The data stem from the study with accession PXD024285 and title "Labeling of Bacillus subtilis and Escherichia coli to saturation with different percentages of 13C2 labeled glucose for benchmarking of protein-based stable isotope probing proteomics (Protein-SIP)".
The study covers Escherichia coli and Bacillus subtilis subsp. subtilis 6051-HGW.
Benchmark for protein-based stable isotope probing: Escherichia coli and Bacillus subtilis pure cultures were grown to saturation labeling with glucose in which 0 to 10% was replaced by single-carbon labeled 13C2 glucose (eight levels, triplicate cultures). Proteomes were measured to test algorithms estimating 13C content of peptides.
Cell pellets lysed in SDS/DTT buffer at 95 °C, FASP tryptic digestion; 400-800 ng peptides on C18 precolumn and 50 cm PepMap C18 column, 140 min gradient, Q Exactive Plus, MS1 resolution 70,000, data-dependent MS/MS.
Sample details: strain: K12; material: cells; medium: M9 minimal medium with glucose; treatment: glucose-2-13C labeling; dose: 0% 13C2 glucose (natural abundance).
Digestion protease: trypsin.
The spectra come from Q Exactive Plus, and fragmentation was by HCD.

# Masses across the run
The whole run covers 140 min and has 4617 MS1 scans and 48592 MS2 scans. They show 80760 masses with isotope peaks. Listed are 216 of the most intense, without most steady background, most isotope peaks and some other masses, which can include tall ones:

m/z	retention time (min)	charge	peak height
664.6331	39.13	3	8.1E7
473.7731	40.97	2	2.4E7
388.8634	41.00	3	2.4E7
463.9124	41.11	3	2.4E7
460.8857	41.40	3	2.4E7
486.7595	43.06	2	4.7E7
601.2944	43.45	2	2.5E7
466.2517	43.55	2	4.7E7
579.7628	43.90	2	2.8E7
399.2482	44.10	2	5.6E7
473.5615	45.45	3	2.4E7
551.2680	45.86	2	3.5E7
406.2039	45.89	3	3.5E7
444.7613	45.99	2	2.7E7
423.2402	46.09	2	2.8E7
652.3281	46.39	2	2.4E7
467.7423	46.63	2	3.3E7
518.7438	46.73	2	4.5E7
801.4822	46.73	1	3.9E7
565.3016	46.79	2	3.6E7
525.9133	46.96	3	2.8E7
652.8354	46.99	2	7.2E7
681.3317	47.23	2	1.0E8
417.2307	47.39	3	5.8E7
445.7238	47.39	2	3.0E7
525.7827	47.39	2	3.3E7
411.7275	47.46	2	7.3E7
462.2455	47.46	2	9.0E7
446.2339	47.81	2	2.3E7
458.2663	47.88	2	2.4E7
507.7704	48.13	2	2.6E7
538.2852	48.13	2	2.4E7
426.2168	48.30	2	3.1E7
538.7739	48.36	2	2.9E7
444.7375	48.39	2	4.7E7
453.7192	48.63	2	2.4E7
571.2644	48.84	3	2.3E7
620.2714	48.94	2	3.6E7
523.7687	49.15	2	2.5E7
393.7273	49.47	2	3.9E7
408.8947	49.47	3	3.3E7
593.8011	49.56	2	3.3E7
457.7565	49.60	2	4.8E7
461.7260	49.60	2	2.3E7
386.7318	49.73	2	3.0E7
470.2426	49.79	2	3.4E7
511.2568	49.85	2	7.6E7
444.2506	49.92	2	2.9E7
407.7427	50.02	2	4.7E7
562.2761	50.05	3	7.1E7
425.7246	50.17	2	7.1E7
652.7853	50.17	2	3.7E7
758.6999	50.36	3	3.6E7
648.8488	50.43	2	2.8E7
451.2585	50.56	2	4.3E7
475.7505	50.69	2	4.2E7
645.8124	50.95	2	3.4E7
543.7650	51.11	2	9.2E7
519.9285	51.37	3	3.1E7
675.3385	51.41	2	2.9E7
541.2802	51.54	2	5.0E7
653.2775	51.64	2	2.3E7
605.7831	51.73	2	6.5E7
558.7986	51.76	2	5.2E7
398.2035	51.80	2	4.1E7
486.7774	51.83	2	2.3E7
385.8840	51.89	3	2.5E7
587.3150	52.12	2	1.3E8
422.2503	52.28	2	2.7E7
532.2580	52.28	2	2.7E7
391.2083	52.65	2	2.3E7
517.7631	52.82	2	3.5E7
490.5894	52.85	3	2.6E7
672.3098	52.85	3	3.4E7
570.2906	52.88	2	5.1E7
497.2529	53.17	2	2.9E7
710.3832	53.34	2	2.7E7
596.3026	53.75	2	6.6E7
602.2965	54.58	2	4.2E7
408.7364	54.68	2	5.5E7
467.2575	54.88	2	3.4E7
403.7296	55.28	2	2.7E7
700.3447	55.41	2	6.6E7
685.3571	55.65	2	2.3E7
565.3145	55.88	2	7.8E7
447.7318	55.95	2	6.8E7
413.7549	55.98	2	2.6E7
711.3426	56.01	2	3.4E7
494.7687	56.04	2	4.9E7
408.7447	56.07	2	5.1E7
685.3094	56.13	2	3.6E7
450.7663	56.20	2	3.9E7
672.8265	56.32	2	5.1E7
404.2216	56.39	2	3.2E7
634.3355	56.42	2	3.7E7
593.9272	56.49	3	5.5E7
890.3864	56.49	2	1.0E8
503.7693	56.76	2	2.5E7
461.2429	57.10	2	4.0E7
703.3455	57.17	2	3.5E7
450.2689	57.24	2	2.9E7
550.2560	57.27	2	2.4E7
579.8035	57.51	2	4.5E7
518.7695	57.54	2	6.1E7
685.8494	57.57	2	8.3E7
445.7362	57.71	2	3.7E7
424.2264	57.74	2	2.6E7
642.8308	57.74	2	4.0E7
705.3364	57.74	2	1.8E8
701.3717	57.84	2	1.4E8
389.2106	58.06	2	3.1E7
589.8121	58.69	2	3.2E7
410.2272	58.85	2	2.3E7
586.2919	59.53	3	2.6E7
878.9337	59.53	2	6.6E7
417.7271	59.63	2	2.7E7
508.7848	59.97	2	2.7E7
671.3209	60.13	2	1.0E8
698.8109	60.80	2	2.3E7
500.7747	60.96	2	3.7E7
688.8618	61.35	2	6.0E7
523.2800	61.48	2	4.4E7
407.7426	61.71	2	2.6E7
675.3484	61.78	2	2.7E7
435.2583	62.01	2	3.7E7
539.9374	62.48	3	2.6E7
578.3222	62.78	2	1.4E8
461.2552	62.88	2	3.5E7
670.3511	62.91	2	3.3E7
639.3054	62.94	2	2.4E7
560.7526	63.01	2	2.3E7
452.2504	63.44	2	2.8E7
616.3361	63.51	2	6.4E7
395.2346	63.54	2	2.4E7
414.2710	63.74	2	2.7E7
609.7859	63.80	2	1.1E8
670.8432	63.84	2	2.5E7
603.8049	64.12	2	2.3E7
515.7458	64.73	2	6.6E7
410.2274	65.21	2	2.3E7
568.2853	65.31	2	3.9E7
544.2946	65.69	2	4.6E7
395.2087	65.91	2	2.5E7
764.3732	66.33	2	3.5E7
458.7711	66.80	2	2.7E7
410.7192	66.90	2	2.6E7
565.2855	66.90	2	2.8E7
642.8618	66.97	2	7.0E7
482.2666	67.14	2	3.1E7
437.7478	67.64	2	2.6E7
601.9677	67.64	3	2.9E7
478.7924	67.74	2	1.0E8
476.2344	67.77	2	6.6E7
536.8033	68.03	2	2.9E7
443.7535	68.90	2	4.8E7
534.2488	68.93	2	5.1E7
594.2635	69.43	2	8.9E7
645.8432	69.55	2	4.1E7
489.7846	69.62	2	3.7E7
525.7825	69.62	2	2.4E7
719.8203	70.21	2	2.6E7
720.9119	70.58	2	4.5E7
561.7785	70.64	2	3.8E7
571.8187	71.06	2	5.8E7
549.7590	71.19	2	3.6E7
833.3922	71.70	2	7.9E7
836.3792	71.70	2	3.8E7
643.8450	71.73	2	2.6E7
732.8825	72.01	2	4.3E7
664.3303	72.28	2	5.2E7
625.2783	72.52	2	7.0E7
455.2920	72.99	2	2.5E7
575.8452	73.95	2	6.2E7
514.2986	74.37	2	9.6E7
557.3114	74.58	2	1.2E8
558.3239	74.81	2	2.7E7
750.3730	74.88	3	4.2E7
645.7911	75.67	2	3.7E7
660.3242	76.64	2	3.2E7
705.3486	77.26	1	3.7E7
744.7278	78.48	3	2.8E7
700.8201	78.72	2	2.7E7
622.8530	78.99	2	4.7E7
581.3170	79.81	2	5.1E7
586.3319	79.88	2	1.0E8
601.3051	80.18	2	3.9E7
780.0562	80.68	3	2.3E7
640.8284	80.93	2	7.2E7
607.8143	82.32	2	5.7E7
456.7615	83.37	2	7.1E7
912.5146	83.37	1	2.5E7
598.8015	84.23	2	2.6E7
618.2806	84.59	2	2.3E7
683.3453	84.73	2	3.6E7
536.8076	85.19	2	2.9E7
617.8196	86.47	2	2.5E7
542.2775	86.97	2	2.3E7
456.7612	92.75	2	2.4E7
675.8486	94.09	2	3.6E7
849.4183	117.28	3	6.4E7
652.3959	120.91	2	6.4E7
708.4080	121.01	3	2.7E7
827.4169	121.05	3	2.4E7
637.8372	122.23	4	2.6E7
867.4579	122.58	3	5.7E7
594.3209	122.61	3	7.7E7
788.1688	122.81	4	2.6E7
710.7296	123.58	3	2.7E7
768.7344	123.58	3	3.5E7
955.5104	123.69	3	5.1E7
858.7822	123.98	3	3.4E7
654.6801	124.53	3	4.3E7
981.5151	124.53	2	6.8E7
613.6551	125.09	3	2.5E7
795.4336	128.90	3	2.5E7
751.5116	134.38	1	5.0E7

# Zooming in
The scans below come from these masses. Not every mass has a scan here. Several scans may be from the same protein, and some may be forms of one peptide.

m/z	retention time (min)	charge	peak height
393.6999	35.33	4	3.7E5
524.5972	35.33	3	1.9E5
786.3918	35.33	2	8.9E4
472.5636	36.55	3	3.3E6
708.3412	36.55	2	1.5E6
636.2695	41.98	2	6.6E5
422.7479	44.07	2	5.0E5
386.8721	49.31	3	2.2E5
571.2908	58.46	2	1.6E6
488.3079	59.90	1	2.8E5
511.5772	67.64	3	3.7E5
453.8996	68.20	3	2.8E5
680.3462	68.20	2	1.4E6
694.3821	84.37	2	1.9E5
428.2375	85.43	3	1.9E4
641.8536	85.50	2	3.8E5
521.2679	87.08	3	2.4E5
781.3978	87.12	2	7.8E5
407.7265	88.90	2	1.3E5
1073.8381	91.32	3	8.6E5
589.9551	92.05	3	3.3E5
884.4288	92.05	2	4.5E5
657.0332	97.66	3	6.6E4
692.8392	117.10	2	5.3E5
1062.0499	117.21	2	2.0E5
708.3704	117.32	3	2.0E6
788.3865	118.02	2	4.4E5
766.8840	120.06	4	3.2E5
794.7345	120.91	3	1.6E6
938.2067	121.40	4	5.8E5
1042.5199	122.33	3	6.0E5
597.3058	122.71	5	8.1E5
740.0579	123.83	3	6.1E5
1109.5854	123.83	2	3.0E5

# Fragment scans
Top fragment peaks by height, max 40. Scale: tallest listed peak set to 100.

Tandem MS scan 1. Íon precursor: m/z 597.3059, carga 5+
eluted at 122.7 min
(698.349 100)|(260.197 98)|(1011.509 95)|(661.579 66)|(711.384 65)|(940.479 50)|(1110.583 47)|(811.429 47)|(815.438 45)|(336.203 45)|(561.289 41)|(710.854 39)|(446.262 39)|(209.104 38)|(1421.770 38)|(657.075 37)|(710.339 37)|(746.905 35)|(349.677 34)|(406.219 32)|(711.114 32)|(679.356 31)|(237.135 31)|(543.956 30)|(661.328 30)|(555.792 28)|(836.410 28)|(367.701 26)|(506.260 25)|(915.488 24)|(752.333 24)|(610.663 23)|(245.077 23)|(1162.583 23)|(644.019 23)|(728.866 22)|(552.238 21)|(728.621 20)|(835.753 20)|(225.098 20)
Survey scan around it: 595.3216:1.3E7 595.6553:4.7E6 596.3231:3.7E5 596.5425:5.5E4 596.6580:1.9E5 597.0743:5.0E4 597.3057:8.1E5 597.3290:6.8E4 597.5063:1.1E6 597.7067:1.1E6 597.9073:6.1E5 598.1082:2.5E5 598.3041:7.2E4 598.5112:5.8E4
Best hit: AAVVHSGGMDEVSLHAPTIVAELHDGEIK
Confidence: 0.99
Peak labels: HA internal 209.104, HS internal 225.098, VH internal 237.135, DE internal 245.077, y2 260.197, VVH internal 336.203, y6++ 349.677, y7++ 406.219, y4 446.262, y9++ 506.260, y15+++ 543.956, y10++ 555.792, y5 561.289, y17+++ 610.663, b8 679.356, y6 698.349, y13++ 711.384, y14++ 746.905, y7 811.429, y15++ 815.438, y24+++ 835.753, y17++ 915.488, y8 940.479, y9 1011.509, y10 1110.583, y13 1421.770

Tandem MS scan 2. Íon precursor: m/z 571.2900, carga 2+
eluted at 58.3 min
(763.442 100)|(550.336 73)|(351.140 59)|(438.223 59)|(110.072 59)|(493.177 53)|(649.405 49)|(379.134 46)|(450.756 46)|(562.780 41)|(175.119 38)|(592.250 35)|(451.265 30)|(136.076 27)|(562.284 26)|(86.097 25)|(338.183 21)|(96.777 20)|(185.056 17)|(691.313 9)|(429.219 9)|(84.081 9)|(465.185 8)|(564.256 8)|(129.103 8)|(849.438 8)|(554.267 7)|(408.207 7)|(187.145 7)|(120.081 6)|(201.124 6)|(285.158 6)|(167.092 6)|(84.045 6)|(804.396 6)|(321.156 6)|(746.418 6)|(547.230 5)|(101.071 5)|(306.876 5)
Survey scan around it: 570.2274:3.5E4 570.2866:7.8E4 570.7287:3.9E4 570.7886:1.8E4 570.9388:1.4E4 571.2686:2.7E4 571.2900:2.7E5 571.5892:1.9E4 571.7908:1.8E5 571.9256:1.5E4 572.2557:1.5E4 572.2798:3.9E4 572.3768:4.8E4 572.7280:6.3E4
Best hit: SN(-17.03)GHNVVIYR
Confidence: 0.75
Peak labels: Imm-L/I 86.097, Imm-H 110.072, Imm-Y 136.076, y1 175.119, b2 185.056, y2-NH3 321.156, y2 338.183, a4 351.140, b4 379.134, y7++ 450.756, y3 451.265, a5 465.185, b5 493.177, y4 550.336, parent-H2O++ 562.284, parent-NH3++ 562.780, a6 564.256, b6 592.250, y5 649.405, b7 691.313, y6-NH3 746.418, y6 763.442, b8 804.396

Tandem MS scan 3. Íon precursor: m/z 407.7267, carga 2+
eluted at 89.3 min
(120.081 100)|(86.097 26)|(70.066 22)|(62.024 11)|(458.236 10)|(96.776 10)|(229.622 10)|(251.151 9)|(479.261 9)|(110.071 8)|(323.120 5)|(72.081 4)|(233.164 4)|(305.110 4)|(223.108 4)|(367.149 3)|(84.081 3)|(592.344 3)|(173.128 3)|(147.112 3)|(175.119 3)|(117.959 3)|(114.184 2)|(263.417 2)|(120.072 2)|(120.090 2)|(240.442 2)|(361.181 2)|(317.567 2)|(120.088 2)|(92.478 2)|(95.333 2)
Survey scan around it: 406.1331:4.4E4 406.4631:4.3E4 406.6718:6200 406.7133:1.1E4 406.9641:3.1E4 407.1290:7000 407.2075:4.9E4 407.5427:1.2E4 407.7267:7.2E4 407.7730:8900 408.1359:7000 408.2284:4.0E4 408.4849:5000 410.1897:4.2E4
Best hit: HLVEIFG
Confidence: 0.85
Peak labels: Imm-V 72.081, Imm-L/I 86.097, Imm-H 110.071, Imm-F 120.081, y2 223.108, b2 251.151, b4 479.261, b5 592.344

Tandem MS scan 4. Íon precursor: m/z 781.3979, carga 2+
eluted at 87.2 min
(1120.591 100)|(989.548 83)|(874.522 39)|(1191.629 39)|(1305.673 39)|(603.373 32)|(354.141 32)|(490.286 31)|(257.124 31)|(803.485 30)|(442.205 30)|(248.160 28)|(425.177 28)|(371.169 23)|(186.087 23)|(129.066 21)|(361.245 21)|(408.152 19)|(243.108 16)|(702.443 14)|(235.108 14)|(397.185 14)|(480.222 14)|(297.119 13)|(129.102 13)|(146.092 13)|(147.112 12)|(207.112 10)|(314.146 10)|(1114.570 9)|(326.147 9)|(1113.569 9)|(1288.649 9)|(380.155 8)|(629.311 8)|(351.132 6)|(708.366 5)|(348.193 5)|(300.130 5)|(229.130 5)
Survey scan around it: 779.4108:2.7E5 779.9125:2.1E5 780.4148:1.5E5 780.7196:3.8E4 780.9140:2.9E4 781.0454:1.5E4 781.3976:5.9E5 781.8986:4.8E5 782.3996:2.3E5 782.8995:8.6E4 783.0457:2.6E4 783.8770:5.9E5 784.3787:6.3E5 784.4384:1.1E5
Best hit: AGQNAMDATVLEITK
Confidence: 0.99
Peak labels: b2 129.066, y1-H2O 129.102, y1 147.112, GQ internal 186.087, a3 229.130, QN internal 243.108, y2 248.160, b3 257.124, GQN internal 300.130, QNA internal 314.146, b4-NH3 354.141, y3 361.245, b4 371.169, b5-NH3 425.177, b5 442.205, y4 490.286, y5 603.373, y6 702.443, y13-H2O++ 708.366, y7 803.485, y8 874.522, y9 989.548, y10 1120.591, y11 1191.629, y12-NH3 1288.649, y12 1305.673

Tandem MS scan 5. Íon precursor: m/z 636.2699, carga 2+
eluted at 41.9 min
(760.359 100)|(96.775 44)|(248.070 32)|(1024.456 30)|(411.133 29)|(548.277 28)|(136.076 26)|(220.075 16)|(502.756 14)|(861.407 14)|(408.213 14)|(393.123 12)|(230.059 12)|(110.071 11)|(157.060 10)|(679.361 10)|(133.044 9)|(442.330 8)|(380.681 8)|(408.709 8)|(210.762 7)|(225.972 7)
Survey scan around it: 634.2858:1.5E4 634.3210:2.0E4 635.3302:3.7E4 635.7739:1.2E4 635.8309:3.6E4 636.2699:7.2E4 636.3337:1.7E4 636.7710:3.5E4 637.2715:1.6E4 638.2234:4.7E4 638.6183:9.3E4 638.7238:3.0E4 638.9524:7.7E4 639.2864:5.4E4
Best hit: C(+57.02)SYTPDQGSTR
Confidence: 0.90
Peak labels: a1 133.044, Imm-Y 136.076, a2 220.075, b2-H2O 230.059, b2 248.070, y7++ 380.681, b3-H2O 393.123, b3 411.133, y5 548.277, y7 760.359, y8 861.407, y9 1024.456

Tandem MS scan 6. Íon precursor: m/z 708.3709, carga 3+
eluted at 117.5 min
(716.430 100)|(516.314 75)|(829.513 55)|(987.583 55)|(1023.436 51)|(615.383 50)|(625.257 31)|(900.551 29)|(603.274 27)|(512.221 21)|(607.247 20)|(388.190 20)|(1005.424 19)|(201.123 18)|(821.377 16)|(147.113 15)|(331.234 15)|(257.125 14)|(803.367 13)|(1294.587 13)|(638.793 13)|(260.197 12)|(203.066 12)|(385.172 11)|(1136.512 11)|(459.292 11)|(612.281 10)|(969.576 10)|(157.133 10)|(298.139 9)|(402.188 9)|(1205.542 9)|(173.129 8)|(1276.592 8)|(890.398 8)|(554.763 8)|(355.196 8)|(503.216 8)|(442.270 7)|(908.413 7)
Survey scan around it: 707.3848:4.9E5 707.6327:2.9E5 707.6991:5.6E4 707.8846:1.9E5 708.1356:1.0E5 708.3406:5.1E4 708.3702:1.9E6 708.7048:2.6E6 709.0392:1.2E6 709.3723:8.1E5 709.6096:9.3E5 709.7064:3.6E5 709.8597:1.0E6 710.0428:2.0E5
Best hit: EEQHTPVSDISALTVGQALK
Confidence: 0.99
Peak labels: y1 147.113, IS-CO internal 173.129, IS internal 201.123, SD internal 203.066, GQA internal 257.125, y2 260.197, y3 331.234, b7-H2O++ 402.188, y4-NH3 442.270, y4 459.292, b9-H2O++ 503.216, b9++ 512.221, y5 516.314, b11-H2O++ 603.274, b5-H2O 607.247, b11++ 612.281, y6 615.383, b5 625.257, b12-H2O++ 638.793, y7 716.430, b7-H2O 803.367, b7 821.377, y8 829.513, b8-H2O 890.398, y9 900.551, b8 908.413, y10-H2O 969.576, y10 987.583, b9-H2O 1005.424, b9 1023.436, b10 1136.512, b11-H2O 1205.542, b12 1294.587

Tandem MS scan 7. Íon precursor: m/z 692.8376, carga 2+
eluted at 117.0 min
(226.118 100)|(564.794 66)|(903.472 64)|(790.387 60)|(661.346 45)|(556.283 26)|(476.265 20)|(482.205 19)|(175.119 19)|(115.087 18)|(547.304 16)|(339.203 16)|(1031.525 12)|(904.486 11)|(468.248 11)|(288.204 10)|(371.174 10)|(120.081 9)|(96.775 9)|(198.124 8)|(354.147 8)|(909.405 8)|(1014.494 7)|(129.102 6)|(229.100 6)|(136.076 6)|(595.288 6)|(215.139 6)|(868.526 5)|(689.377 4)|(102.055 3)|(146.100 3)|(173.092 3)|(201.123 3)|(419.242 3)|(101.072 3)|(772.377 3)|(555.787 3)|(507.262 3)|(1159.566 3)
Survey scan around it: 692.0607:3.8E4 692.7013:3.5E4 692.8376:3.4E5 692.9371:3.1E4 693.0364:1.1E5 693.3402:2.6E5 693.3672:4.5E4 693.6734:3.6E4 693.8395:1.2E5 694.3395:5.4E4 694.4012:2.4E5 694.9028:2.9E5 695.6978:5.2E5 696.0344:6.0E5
Best hit: unknown

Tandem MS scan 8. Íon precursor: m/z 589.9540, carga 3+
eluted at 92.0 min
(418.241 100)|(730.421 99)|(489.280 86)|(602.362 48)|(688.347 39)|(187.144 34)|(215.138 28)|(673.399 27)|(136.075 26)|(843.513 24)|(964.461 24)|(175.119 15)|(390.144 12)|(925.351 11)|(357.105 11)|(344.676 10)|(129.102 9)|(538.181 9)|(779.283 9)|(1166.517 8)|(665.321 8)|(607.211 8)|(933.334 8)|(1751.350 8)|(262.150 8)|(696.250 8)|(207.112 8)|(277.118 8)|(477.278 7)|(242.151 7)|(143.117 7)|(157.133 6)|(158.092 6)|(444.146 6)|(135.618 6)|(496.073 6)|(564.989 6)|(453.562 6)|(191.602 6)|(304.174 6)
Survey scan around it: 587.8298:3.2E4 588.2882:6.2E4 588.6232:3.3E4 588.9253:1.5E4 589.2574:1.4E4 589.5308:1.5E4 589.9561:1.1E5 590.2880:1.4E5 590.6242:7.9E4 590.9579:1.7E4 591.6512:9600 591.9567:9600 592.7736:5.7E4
Best hit: N(+0.98)GSDYSATQIGALAGVSR
Confidence: 0.95
Peak labels: Imm-Y 136.075, y1-NH3 158.092, y1 175.119, QI internal 242.151, y2 262.150, b4-H2O 357.105, y4 418.241, y10-H2O++ 477.278, y5 489.280, b5 538.181, y6 602.362, y7 673.399, b7 696.250, y8 730.421, b8-H2O 779.283, y9 843.513, b9 925.351

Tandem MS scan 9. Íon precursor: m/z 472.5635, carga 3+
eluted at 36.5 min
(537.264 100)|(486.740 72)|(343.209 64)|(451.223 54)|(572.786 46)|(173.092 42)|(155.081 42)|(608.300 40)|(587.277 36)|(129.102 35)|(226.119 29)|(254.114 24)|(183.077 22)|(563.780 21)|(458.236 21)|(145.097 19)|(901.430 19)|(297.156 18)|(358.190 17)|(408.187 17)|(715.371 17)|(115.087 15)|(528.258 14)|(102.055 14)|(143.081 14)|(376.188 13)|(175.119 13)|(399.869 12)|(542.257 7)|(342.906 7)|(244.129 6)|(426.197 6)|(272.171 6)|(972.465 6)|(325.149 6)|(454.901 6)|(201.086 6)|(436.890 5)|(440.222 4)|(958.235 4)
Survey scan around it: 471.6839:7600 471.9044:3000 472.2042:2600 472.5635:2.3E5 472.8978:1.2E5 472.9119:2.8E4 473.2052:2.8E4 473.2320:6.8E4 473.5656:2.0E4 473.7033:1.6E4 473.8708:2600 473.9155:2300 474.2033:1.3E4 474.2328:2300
Best hit: EAAATAGEKEDAPR
Confidence: 0.99
Peak labels: a1 102.055, AA-CO internal 115.087, AA internal 143.081, a2 173.092, y1 175.119, b2-H2O 183.077, b2 201.086, a3 244.129, b3-H2O 254.114, y2 272.171, b4-H2O 325.149, y3 343.209, y6++ 358.190, b5-H2O 426.197, y4-H2O 440.222, y8++ 451.223, y4 458.236, y9++ 486.740, y10-H2O++ 528.258, y10++ 537.264, y11-H2O++ 563.780, y11++ 572.786, y5 587.277, y12++ 608.300, y6 715.371, y8 901.430, y9 972.465

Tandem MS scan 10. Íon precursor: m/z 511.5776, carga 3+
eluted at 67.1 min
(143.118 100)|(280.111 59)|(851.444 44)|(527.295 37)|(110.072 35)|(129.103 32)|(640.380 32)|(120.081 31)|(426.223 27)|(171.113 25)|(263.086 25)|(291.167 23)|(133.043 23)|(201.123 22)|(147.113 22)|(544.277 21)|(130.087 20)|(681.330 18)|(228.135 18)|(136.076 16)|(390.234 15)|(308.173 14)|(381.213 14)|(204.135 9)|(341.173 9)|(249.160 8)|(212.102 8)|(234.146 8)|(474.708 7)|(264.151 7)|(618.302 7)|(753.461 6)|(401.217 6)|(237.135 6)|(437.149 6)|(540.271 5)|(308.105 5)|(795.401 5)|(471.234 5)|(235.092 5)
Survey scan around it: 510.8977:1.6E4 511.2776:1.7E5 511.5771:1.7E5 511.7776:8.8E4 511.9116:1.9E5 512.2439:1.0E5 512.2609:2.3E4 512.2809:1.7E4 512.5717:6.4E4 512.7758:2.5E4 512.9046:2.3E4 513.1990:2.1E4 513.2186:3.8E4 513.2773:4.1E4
Best hit: C(+57.02)FENDNIIHVSGK
Confidence: 0.99
Peak labels: Imm-H 110.072, Imm-F 120.081, y1-H2O 129.103, y1-NH3 130.087, a1 133.043, y1 147.113, y2 204.135, HV internal 237.135, y5++ 264.151, a2 280.111, y3 291.167, b2 308.105, y4 390.234, b3 437.149, y5 527.295, y6 640.380, y7 753.461
Likely also present: AVGLHYFSK [z=2] - b2 171.113, b3 228.135, y2 234.146, y3 381.213, y4 544.277, y7 851.444

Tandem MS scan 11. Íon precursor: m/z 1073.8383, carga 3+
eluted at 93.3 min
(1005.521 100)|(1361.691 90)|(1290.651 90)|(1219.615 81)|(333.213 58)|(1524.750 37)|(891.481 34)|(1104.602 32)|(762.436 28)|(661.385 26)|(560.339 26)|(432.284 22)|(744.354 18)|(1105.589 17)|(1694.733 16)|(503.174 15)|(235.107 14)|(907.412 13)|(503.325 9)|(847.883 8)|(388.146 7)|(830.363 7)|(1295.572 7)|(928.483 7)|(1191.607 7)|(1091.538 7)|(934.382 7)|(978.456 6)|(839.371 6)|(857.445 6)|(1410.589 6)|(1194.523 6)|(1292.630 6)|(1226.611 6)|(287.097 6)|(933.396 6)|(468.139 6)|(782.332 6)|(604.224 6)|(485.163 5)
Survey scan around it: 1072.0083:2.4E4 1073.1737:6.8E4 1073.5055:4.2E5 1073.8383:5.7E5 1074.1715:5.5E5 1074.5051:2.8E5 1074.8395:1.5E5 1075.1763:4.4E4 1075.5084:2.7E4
Best hit: none found

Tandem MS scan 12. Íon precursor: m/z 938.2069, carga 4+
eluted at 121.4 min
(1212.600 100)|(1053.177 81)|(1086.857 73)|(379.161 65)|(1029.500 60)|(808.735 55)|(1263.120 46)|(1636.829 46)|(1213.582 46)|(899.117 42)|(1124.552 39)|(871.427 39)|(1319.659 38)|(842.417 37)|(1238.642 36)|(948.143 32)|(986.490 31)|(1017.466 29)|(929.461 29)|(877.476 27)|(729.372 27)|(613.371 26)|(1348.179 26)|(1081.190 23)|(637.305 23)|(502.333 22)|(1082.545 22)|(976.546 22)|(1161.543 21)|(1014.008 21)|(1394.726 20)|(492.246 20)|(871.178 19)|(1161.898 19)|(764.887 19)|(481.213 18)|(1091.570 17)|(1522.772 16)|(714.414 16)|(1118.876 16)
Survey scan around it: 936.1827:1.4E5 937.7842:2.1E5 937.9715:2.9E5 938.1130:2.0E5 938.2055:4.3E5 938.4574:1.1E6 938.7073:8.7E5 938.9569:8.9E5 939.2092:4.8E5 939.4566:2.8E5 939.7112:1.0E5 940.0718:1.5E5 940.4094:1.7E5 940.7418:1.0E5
Best hit: SYQLTAEDFGLTPYHQEQLAGGTPEENRDILTR
Confidence: 0.90
Peak labels: b3 379.161, b4 492.246, y4 502.333, y13++ 729.372, y14++ 764.887, y21+++ 808.735, y22+++ 842.417, y24+++ 899.117, y25+++ 948.143, y26+++ 986.490, y18++ 1014.008, y27+++ 1029.500, y28+++ 1053.177, y19++ 1082.545, y29+++ 1086.857, y30+++ 1124.552, y21++ 1212.600, y22++ 1263.120, y23++ 1319.659, y24++ 1348.179

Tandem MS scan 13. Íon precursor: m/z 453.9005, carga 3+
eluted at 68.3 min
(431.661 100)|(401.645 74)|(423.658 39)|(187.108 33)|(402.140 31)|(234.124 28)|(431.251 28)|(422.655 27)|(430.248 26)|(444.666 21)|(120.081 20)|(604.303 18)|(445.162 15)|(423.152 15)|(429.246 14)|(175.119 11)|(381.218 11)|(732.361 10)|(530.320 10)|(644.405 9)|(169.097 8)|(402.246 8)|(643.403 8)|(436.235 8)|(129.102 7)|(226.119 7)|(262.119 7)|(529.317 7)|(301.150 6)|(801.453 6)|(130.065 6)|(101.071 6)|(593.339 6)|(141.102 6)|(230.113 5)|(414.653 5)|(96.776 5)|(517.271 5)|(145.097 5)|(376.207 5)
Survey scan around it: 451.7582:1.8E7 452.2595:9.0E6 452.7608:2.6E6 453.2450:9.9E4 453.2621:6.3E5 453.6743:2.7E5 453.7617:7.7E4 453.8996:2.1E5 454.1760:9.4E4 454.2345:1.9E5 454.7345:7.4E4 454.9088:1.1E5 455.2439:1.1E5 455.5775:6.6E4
Best hit: DVTAGAIQSDINR
Confidence: 0.90
Peak labels: Imm-Q 101.071, y1 175.119, a2 187.108, y3 402.246, y4 517.271, y5 604.303, y6 732.361

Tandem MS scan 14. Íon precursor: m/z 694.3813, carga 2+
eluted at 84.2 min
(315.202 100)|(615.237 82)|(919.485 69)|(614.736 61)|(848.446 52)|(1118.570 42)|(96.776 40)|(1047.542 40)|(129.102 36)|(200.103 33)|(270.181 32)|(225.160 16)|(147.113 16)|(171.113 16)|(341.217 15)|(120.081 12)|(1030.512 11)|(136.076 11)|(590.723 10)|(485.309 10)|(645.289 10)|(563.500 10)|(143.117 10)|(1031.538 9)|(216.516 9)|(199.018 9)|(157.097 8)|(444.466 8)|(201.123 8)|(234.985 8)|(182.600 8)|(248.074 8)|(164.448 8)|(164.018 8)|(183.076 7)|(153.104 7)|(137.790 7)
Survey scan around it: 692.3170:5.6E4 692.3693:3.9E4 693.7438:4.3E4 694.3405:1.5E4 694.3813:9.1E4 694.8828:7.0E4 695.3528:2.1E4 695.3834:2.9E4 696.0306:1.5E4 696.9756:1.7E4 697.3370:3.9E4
Best hit: LGVAQADFTGLPAK
Confidence: 0.99
Peak labels: Imm-F 120.081, y1-H2O 129.102, a2 143.117, y1 147.113, b2-H2O 153.104, GV internal 157.097, b2 171.113, AQ internal 200.103, y2-NH3 201.123, b3 270.181, y3 315.202, b4 341.217, y5 485.309, y8 848.446, y9 919.485, y10-NH3 1030.512, y10 1047.542, y11 1118.570

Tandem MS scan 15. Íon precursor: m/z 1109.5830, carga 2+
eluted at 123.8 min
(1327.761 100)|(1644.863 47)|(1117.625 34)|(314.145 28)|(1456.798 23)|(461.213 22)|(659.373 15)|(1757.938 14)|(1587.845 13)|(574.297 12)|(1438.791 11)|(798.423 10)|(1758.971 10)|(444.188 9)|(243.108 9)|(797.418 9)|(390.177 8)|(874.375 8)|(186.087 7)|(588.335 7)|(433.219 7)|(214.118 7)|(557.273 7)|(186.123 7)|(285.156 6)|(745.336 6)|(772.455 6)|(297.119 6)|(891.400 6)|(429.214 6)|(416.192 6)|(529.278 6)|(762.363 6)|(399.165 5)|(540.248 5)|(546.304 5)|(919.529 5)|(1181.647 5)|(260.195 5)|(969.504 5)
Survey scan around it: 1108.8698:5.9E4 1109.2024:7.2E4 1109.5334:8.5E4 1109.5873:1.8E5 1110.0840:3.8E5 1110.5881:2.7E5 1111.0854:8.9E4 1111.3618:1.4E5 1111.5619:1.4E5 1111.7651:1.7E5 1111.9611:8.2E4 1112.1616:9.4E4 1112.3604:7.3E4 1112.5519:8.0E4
Best hit: ANQFLGMEPLPTFIANDVIK
Confidence: 0.99
Peak labels: b2 186.087, NQ internal 243.108, y2 260.195, b3-NH3 297.119, b3 314.145, NQF internal 390.177, a4 433.219, b4-NH3 444.188, b4 461.213, a5 546.304, b5-NH3 557.273, b5 574.297, y5 588.335, y6 659.373, b7-NH3 745.336, b7 762.363, y7 772.455, b8-NH3 874.375, b8 891.400, y8 919.529, y10 1117.625, y12 1327.761, y13-H2O 1438.791, y13 1456.798, y14 1587.845, y15 1644.863, y16 1757.938

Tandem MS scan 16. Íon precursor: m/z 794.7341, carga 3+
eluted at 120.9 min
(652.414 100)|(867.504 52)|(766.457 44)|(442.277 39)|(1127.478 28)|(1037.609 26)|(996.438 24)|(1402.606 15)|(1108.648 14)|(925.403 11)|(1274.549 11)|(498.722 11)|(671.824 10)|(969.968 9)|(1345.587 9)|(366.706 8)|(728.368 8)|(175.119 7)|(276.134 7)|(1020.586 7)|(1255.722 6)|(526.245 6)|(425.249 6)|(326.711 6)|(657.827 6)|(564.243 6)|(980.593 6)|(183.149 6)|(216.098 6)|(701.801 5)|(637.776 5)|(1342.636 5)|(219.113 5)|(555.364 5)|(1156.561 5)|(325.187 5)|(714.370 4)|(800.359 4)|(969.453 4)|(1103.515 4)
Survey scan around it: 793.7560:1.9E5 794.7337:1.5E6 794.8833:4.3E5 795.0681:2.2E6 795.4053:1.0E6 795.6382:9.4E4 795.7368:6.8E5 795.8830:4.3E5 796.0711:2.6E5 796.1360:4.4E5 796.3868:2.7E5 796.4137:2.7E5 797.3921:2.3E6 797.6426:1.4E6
Best hit: ASSIEHDGQAMFAGLTNPLPVAR
Confidence: 0.99
Peak labels: y1 175.119, TN internal 216.098, FA internal 219.113, FAG internal 276.134, NPL internal 325.187, y6++ 326.711, y4-NH3 425.249, y4 442.277, b10++ 498.722, y5 555.364, b11++ 564.243, b12++ 637.776, y6 652.414, b14++ 701.801, y7 766.457, b16-NH3++ 800.359, y8 867.504, b9 925.403, y9 980.593, b10 996.438, y10-NH3 1020.586, y10 1037.609, y11 1108.648, b11 1127.478, y12 1255.722, b12 1274.549, b13 1345.587, b14 1402.606

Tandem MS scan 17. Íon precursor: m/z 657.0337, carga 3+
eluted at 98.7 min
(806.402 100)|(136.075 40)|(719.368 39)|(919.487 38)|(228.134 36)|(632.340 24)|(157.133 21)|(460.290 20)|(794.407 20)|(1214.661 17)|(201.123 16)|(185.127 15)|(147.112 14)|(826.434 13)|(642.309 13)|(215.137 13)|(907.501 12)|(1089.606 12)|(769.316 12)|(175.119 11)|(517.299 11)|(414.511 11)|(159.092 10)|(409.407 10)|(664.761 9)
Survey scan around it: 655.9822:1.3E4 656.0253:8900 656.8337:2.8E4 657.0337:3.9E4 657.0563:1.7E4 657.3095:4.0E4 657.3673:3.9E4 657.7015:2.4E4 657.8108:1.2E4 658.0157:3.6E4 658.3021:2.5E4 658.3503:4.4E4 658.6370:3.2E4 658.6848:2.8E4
Best hit: unidentified

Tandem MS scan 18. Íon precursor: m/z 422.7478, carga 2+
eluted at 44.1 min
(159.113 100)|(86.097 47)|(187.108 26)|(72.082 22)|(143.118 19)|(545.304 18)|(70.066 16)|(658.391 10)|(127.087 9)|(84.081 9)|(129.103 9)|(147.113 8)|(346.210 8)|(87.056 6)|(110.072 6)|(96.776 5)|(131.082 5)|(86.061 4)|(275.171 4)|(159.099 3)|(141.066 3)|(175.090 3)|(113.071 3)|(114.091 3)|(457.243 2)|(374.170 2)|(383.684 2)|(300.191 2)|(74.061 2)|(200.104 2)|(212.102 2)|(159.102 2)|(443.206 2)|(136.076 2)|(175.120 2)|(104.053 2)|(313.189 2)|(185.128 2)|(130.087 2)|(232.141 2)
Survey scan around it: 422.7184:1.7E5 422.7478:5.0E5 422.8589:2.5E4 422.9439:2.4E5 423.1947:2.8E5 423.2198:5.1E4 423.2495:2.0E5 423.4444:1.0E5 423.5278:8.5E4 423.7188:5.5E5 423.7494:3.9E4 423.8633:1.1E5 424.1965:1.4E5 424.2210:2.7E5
Best hit: SVIAQAGAK
Confidence: 0.99
Peak labels: Imm-V 72.082, Imm-K-NH3 84.081, Imm-L/I 86.097, y1-H2O 129.103, y1-NH3 130.087, y1 147.113, a2 159.113, IA internal 185.128, b2 187.108, AQ internal 200.104, y3 275.171, b3 300.191, IAQ internal 313.189, y4 346.210, y5-NH3 457.243, y6 545.304, y7 658.391

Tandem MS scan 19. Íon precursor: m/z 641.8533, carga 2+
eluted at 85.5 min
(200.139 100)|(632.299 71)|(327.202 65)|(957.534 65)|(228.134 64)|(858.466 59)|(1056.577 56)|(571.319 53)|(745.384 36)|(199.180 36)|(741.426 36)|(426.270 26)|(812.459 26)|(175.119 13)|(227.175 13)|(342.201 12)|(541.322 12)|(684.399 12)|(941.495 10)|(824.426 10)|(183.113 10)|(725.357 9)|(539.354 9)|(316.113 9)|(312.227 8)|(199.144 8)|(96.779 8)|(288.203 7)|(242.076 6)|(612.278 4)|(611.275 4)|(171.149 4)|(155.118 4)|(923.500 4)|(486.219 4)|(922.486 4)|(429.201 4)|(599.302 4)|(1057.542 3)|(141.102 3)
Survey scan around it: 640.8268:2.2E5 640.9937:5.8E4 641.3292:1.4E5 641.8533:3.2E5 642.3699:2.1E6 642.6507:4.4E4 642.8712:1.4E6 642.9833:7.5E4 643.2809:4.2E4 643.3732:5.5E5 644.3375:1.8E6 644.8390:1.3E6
Best hit: ILDEAGLPGELR
Confidence: 0.99
Peak labels: y1 175.119, a2 199.180, b2 227.175, y2 288.203, DEA internal 316.113, b3 342.201, y5 571.319, b6 599.302, y6 684.399, y7 741.426, y8 812.459, y9-H2O 923.500, y9 941.495
Likely also present: NIVVILPSSGER [z=2] - b2 228.134, b3 327.202, b4 426.270, b5 539.354, y6 632.299, y7 745.384, y8 858.466, y9 957.534

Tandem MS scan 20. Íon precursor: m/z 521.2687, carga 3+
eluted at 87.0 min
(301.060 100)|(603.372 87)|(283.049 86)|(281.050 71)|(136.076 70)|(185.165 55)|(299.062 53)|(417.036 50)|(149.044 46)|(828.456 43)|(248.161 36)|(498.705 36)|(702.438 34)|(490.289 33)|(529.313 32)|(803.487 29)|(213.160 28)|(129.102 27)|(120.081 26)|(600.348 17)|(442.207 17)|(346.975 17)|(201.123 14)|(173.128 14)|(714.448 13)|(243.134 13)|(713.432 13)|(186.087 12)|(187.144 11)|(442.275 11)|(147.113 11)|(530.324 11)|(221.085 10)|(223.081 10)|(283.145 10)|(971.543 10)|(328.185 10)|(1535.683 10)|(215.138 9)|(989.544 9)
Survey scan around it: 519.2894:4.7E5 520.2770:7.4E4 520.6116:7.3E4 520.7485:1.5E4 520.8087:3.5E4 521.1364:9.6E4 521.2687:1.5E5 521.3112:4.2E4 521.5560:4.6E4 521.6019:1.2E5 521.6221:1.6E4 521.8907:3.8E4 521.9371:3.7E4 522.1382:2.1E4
The same neutral mass as scan 4, at another charge and at about the same time. Recurring here: scan 4's b5, y1, y2, y4, y5, y6, y7 and y9.
Best hit: AGQNAMDATVLEITK
Confidence: 0.99
Peak labels: y1-H2O 129.102, y1 147.113, y2 248.161, b5 442.207, y4 490.289, y5 603.372, y6 702.438, y7 803.487, y9-H2O 971.543, y9 989.544

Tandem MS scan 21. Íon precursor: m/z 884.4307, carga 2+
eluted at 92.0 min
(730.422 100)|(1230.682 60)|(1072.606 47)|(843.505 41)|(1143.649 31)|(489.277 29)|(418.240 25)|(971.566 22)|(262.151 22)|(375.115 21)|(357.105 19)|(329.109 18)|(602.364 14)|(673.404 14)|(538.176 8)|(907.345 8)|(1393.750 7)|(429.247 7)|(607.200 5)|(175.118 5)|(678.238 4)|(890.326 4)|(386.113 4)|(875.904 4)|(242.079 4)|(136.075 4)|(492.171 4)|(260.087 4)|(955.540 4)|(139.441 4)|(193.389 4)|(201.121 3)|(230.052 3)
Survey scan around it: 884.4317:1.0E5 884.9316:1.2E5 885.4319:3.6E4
The same neutral mass as scan 8, in a different charge state and at about the same time. The peaks in common include that scan's y1, y2, y4, y5, y6, y7, y8 and y9.
Best hit: N(+0.98)GSDYSATQIGALAGVSR
Confidence: 0.99
Peak labels: Imm-Y 136.075, y1 175.118, b3-H2O 242.079, b3 260.087, y2 262.151, b4-H2O 357.105, b4 375.115, y4 418.240, y5 489.277, b5 538.176, y6 602.364, b6-H2O 607.200, y7 673.404, b7-H2O 678.238, y8 730.422, y9 843.505, parent-NH3++ 875.904, b9-H2O 907.345, y10 971.566, y11 1072.606, y12 1143.649, y13 1230.682, y14 1393.750

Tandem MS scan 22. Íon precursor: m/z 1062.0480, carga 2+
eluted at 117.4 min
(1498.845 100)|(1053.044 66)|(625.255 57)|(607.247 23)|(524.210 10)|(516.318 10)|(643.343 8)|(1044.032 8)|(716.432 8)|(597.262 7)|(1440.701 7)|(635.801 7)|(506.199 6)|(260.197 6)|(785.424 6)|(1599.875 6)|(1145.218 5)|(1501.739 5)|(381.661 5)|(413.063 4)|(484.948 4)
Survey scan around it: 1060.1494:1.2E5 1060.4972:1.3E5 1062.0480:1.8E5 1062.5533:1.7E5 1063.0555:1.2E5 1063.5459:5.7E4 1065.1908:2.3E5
Same neutral mass as scan 6, at another charge and at about the same time. Recurring here: that scan's b5, y2, y5 and y7.
Best hit: EEQHTPVSDISALTVGQALK
Confidence: 0.90
Peak labels: y2 260.197, b4-H2O 506.199, y5 516.318, b4 524.210, a5 597.262, b5-H2O 607.247, b5 625.255, y13-NH3++ 643.343, y7 716.432, parent-H2O++ 1053.044, y15 1498.845, y16 1599.875

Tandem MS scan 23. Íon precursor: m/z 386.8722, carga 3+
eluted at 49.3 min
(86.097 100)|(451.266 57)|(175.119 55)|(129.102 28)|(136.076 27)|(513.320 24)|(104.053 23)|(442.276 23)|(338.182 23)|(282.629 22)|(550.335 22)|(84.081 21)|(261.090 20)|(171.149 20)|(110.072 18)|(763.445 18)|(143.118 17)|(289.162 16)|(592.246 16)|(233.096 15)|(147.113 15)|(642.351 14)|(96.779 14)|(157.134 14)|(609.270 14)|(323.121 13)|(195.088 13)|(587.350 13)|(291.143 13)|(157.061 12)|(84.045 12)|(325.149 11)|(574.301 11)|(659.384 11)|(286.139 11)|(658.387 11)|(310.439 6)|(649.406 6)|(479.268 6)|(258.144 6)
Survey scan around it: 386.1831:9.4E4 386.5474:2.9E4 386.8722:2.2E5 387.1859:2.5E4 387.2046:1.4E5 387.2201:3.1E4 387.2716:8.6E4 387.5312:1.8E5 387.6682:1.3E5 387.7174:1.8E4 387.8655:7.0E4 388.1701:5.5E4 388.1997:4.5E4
Best hit: SNGHNVVIYR
Confidence: 0.99
Peak labels: Imm-L/I 86.097, Imm-H 110.072, Imm-Y 136.076, y1 175.119, GH internal 195.088, y2 338.182, y3 451.266, y8++ 479.268, y4 550.335, b6-NH3 592.246, b6 609.270, y5 649.406, y6 763.445

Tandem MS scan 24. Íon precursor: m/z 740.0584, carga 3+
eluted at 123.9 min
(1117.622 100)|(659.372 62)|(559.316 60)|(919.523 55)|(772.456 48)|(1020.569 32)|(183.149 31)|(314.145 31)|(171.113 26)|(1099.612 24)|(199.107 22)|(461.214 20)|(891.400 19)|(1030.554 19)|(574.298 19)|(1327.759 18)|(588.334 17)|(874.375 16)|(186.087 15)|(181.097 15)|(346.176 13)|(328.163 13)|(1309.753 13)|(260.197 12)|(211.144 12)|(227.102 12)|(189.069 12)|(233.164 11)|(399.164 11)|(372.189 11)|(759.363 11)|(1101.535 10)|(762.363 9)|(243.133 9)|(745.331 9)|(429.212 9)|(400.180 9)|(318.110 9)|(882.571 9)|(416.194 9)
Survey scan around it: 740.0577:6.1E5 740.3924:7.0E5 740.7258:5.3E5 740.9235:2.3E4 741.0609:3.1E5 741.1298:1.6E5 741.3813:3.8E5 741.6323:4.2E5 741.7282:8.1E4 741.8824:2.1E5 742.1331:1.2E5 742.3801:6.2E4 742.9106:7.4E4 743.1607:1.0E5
The same neutral mass as scan 15, in a different charge state and at about the same time. The peaks in common include that scan's b8, y2, y5, y6, y7, y8, y10 and y12.
Best hit: ANQFLGMEPLPTFIANDVIK
Confidence: 0.99
Peak labels: LG internal 171.113, PT-H2O internal 181.097, PL-CO internal 183.149, b2 186.087, GM internal 189.069, PT internal 199.107, PL internal 211.144, EP internal 227.102, y2 260.197, b3 314.145, GME internal 318.110, PTF-H2O internal 328.163, PTF internal 346.176, ANDV internal 400.180, b4 461.214, y10++ 559.316, b5 574.298, y5 588.334, y6 659.372, b7-NH3 745.331, b7 762.363, y7 772.456, b8-NH3 874.375, b8 891.400, y8 919.523, y9 1020.569, y10-H2O 1099.612, b10 1101.535, y10 1117.622, y12-H2O 1309.753, y12 1327.759

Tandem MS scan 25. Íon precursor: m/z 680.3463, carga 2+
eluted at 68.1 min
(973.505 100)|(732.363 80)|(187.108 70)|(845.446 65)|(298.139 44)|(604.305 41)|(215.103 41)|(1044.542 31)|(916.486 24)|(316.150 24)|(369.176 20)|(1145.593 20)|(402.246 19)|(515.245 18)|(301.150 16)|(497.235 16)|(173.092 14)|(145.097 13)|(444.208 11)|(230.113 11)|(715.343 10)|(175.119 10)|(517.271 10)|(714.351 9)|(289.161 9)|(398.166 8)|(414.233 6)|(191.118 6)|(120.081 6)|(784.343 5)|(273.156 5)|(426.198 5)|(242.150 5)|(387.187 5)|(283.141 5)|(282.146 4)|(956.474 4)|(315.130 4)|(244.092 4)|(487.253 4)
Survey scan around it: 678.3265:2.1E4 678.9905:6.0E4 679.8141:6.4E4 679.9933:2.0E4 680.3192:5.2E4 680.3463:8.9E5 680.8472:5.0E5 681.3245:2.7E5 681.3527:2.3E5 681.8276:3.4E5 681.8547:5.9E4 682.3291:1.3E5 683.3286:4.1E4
Same neutral mass as scan 13, in a different charge state and at about the same time. Shared peaks include that scan's y1, y3, y4, y5 and y6.
Best hit: DVTAGAIQSDINR
Confidence: 0.99
Peak labels: TA-CO internal 145.097, TA internal 173.092, y1 175.119, a2 187.108, b2 215.103, TAG internal 230.113, IQ internal 242.150, y2 289.161, b3-H2O 298.139, TAGA internal 301.150, b3 316.150, b4-H2O 369.176, b4 387.187, y3 402.246, b5-H2O 426.198, b5 444.208, y9++ 487.253, b6-H2O 497.235, b6 515.245, y4 517.271, y5 604.305, y6-H2O 714.351, y6-NH3 715.343, y6 732.363, y7 845.446, y8 916.486, y9-NH3 956.474, y9 973.505, y10 1044.542, y11 1145.593

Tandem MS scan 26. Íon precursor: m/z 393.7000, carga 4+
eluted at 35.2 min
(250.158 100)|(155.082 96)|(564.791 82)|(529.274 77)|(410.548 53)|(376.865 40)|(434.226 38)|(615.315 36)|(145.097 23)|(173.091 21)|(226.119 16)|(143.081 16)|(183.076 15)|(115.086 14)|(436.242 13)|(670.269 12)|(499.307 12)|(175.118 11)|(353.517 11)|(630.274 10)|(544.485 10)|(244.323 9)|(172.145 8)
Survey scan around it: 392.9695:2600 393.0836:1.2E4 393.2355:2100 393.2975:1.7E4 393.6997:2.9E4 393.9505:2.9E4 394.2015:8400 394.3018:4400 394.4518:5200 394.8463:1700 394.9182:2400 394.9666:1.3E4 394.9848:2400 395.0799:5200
Relative to scan 9, the neutral mass is about 156.10 Da heavier. Recurring here: that scan's y1. Moved by the same mass, divided by the ion's charge: that scan's y3 to 499.307 (y4 here), y6++ to 436.242 (y7++ here), y8++ to 529.274 (y9++ here), y9++ to 564.791 (y10++ here), y10++ to 615.315 (y11++ here).
Best hit: EAAATAGEKEDAPRR
Confidence: 0.99
Peak labels: AA-CO internal 115.086, AA internal 143.081, a2 173.091, y1 175.118, b2-H2O 183.076, y4++ 250.158, y10+++ 376.865, y11+++ 410.548, y12+++ 434.226, y7++ 436.242, y4 499.307, y9++ 529.274, y10++ 564.791, y11++ 615.315

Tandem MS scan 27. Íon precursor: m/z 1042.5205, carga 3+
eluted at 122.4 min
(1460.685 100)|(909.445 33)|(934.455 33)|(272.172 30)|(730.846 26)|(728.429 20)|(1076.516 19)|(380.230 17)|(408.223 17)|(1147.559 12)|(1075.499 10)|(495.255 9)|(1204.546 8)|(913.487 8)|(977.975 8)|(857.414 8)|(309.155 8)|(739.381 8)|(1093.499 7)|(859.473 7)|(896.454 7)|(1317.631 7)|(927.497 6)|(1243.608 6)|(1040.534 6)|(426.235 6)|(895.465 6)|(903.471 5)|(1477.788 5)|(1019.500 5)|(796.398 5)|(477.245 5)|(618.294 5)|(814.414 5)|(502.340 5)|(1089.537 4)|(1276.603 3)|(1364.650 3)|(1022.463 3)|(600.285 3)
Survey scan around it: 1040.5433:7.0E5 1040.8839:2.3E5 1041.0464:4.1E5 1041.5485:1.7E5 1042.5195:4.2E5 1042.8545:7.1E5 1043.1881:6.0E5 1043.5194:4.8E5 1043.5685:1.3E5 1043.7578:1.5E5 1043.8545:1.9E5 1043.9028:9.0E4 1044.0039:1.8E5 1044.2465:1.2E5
Best hit: LATMSNPVLMLSPGPGVPSEAGC(+57.02)MPELLTR
Confidence: 0.90
Peak labels: PGPG internal 309.155, PGPGV internal 408.223, y4 502.340, b6-H2O 600.285, b6 618.294, y6 728.429, y13++ 730.846, b8-H2O 796.398, b8 814.414, y16++ 857.414, y7 859.473, b9 927.497, y18++ 934.455, y19++ 977.975, y8 1019.500, b10-H2O 1040.534, y9 1076.516, y10 1147.559, y11 1276.603, y13 1460.685

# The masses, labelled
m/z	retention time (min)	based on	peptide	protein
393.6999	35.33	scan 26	EAAATAGEKEDAPRR	proQ
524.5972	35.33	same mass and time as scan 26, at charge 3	EAAATAGEKEDAPRR	proQ
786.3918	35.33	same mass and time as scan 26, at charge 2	EAAATAGEKEDAPRR	proQ
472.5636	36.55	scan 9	EAAATAGEKEDAPR	proQ
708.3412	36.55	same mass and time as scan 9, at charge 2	EAAATAGEKEDAPR	proQ
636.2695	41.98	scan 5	C(+57.02)SYTPDQGSTR	metL
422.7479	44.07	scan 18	SVIAQAGAK	metL
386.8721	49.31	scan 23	SNGHNVVIYR	trpGD
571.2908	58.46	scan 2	SN(-17.03)GHNVVIYR (uncertain)	trpGD, if the peptide is right
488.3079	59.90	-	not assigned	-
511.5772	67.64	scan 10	C(+57.02)FENDNIIHVSGK	ychF
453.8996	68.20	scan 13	DVTAGAIQSDINR	metL
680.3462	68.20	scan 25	DVTAGAIQSDINR	metL
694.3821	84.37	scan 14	LGVAQADFTGLPAK	mukF
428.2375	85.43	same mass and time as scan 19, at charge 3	ILDEAGLPGELR	metL
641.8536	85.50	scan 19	ILDEAGLPGELR	metL
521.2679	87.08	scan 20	AGQNAMDATVLEITK	proQ
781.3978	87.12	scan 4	AGQNAMDATVLEITK	proQ
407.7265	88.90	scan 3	HLVEIFG	mdaB
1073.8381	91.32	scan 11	not assigned	-
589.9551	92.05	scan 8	N(+0.98)GSDYSATQIGALAGVSR	metL
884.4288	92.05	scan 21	N(+0.98)GSDYSATQIGALAGVSR	metL
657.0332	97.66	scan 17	not assigned	-
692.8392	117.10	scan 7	not assigned	-
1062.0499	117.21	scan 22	EEQHTPVSDISALTVGQALK	proQ
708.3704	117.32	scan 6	EEQHTPVSDISALTVGQALK	proQ
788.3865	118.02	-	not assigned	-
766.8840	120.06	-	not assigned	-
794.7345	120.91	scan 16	ASSIEHDGQAMFAGLTNPLPVAR	trpGD
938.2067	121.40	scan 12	SYQLTAEDFGLTPYHQEQLAGGTPEENRDILTR	trpGD
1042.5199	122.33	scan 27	LATMSNPVLMLSPGPGVPSEAGC(+57.02)MPELLTR	trpGD
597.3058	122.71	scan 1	AAVVHSGGMDEVSLHAPTIVAELHDGEIK	trpGD
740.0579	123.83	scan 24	ANQFLGMEPLPTFIANDVIK	mdaB
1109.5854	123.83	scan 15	ANQFLGMEPLPTFIANDVIK	mdaB

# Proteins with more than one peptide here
- Scans 1, 12, 16, 23 and 27: 5 peptides of Bifunctional protein TrpGD (trpGD, P00904). These scans cover residues 23-32, 44-73, 109-131 and 413-474 of its 531 residues. Scan 2 may belong here too.
- Scans 3, 15 and 24: 2 peptides of NADPH:quinone oxidoreductase MdaB (mdaB, P0AEY7). These scans cover residues 154-173 and 187-193 of its 193 residues.
- Scans 4, 6, 9, 20, 22 and 26: 4 peptides of RNA chaperone ProQ (proQ, P45577). These scans cover residues 123-137, 174-193 and 196-210 of its 232 residues.
- Scans 5, 8, 13, 18, 19, 21 and 25: 5 peptides of Bifunctional aspartokinase/homoserine dehydrogenase 2 (metL, P00562). These scans cover residues 2-10, 208-225, 287-297, 375-386 and 793-805 of its 810 residues.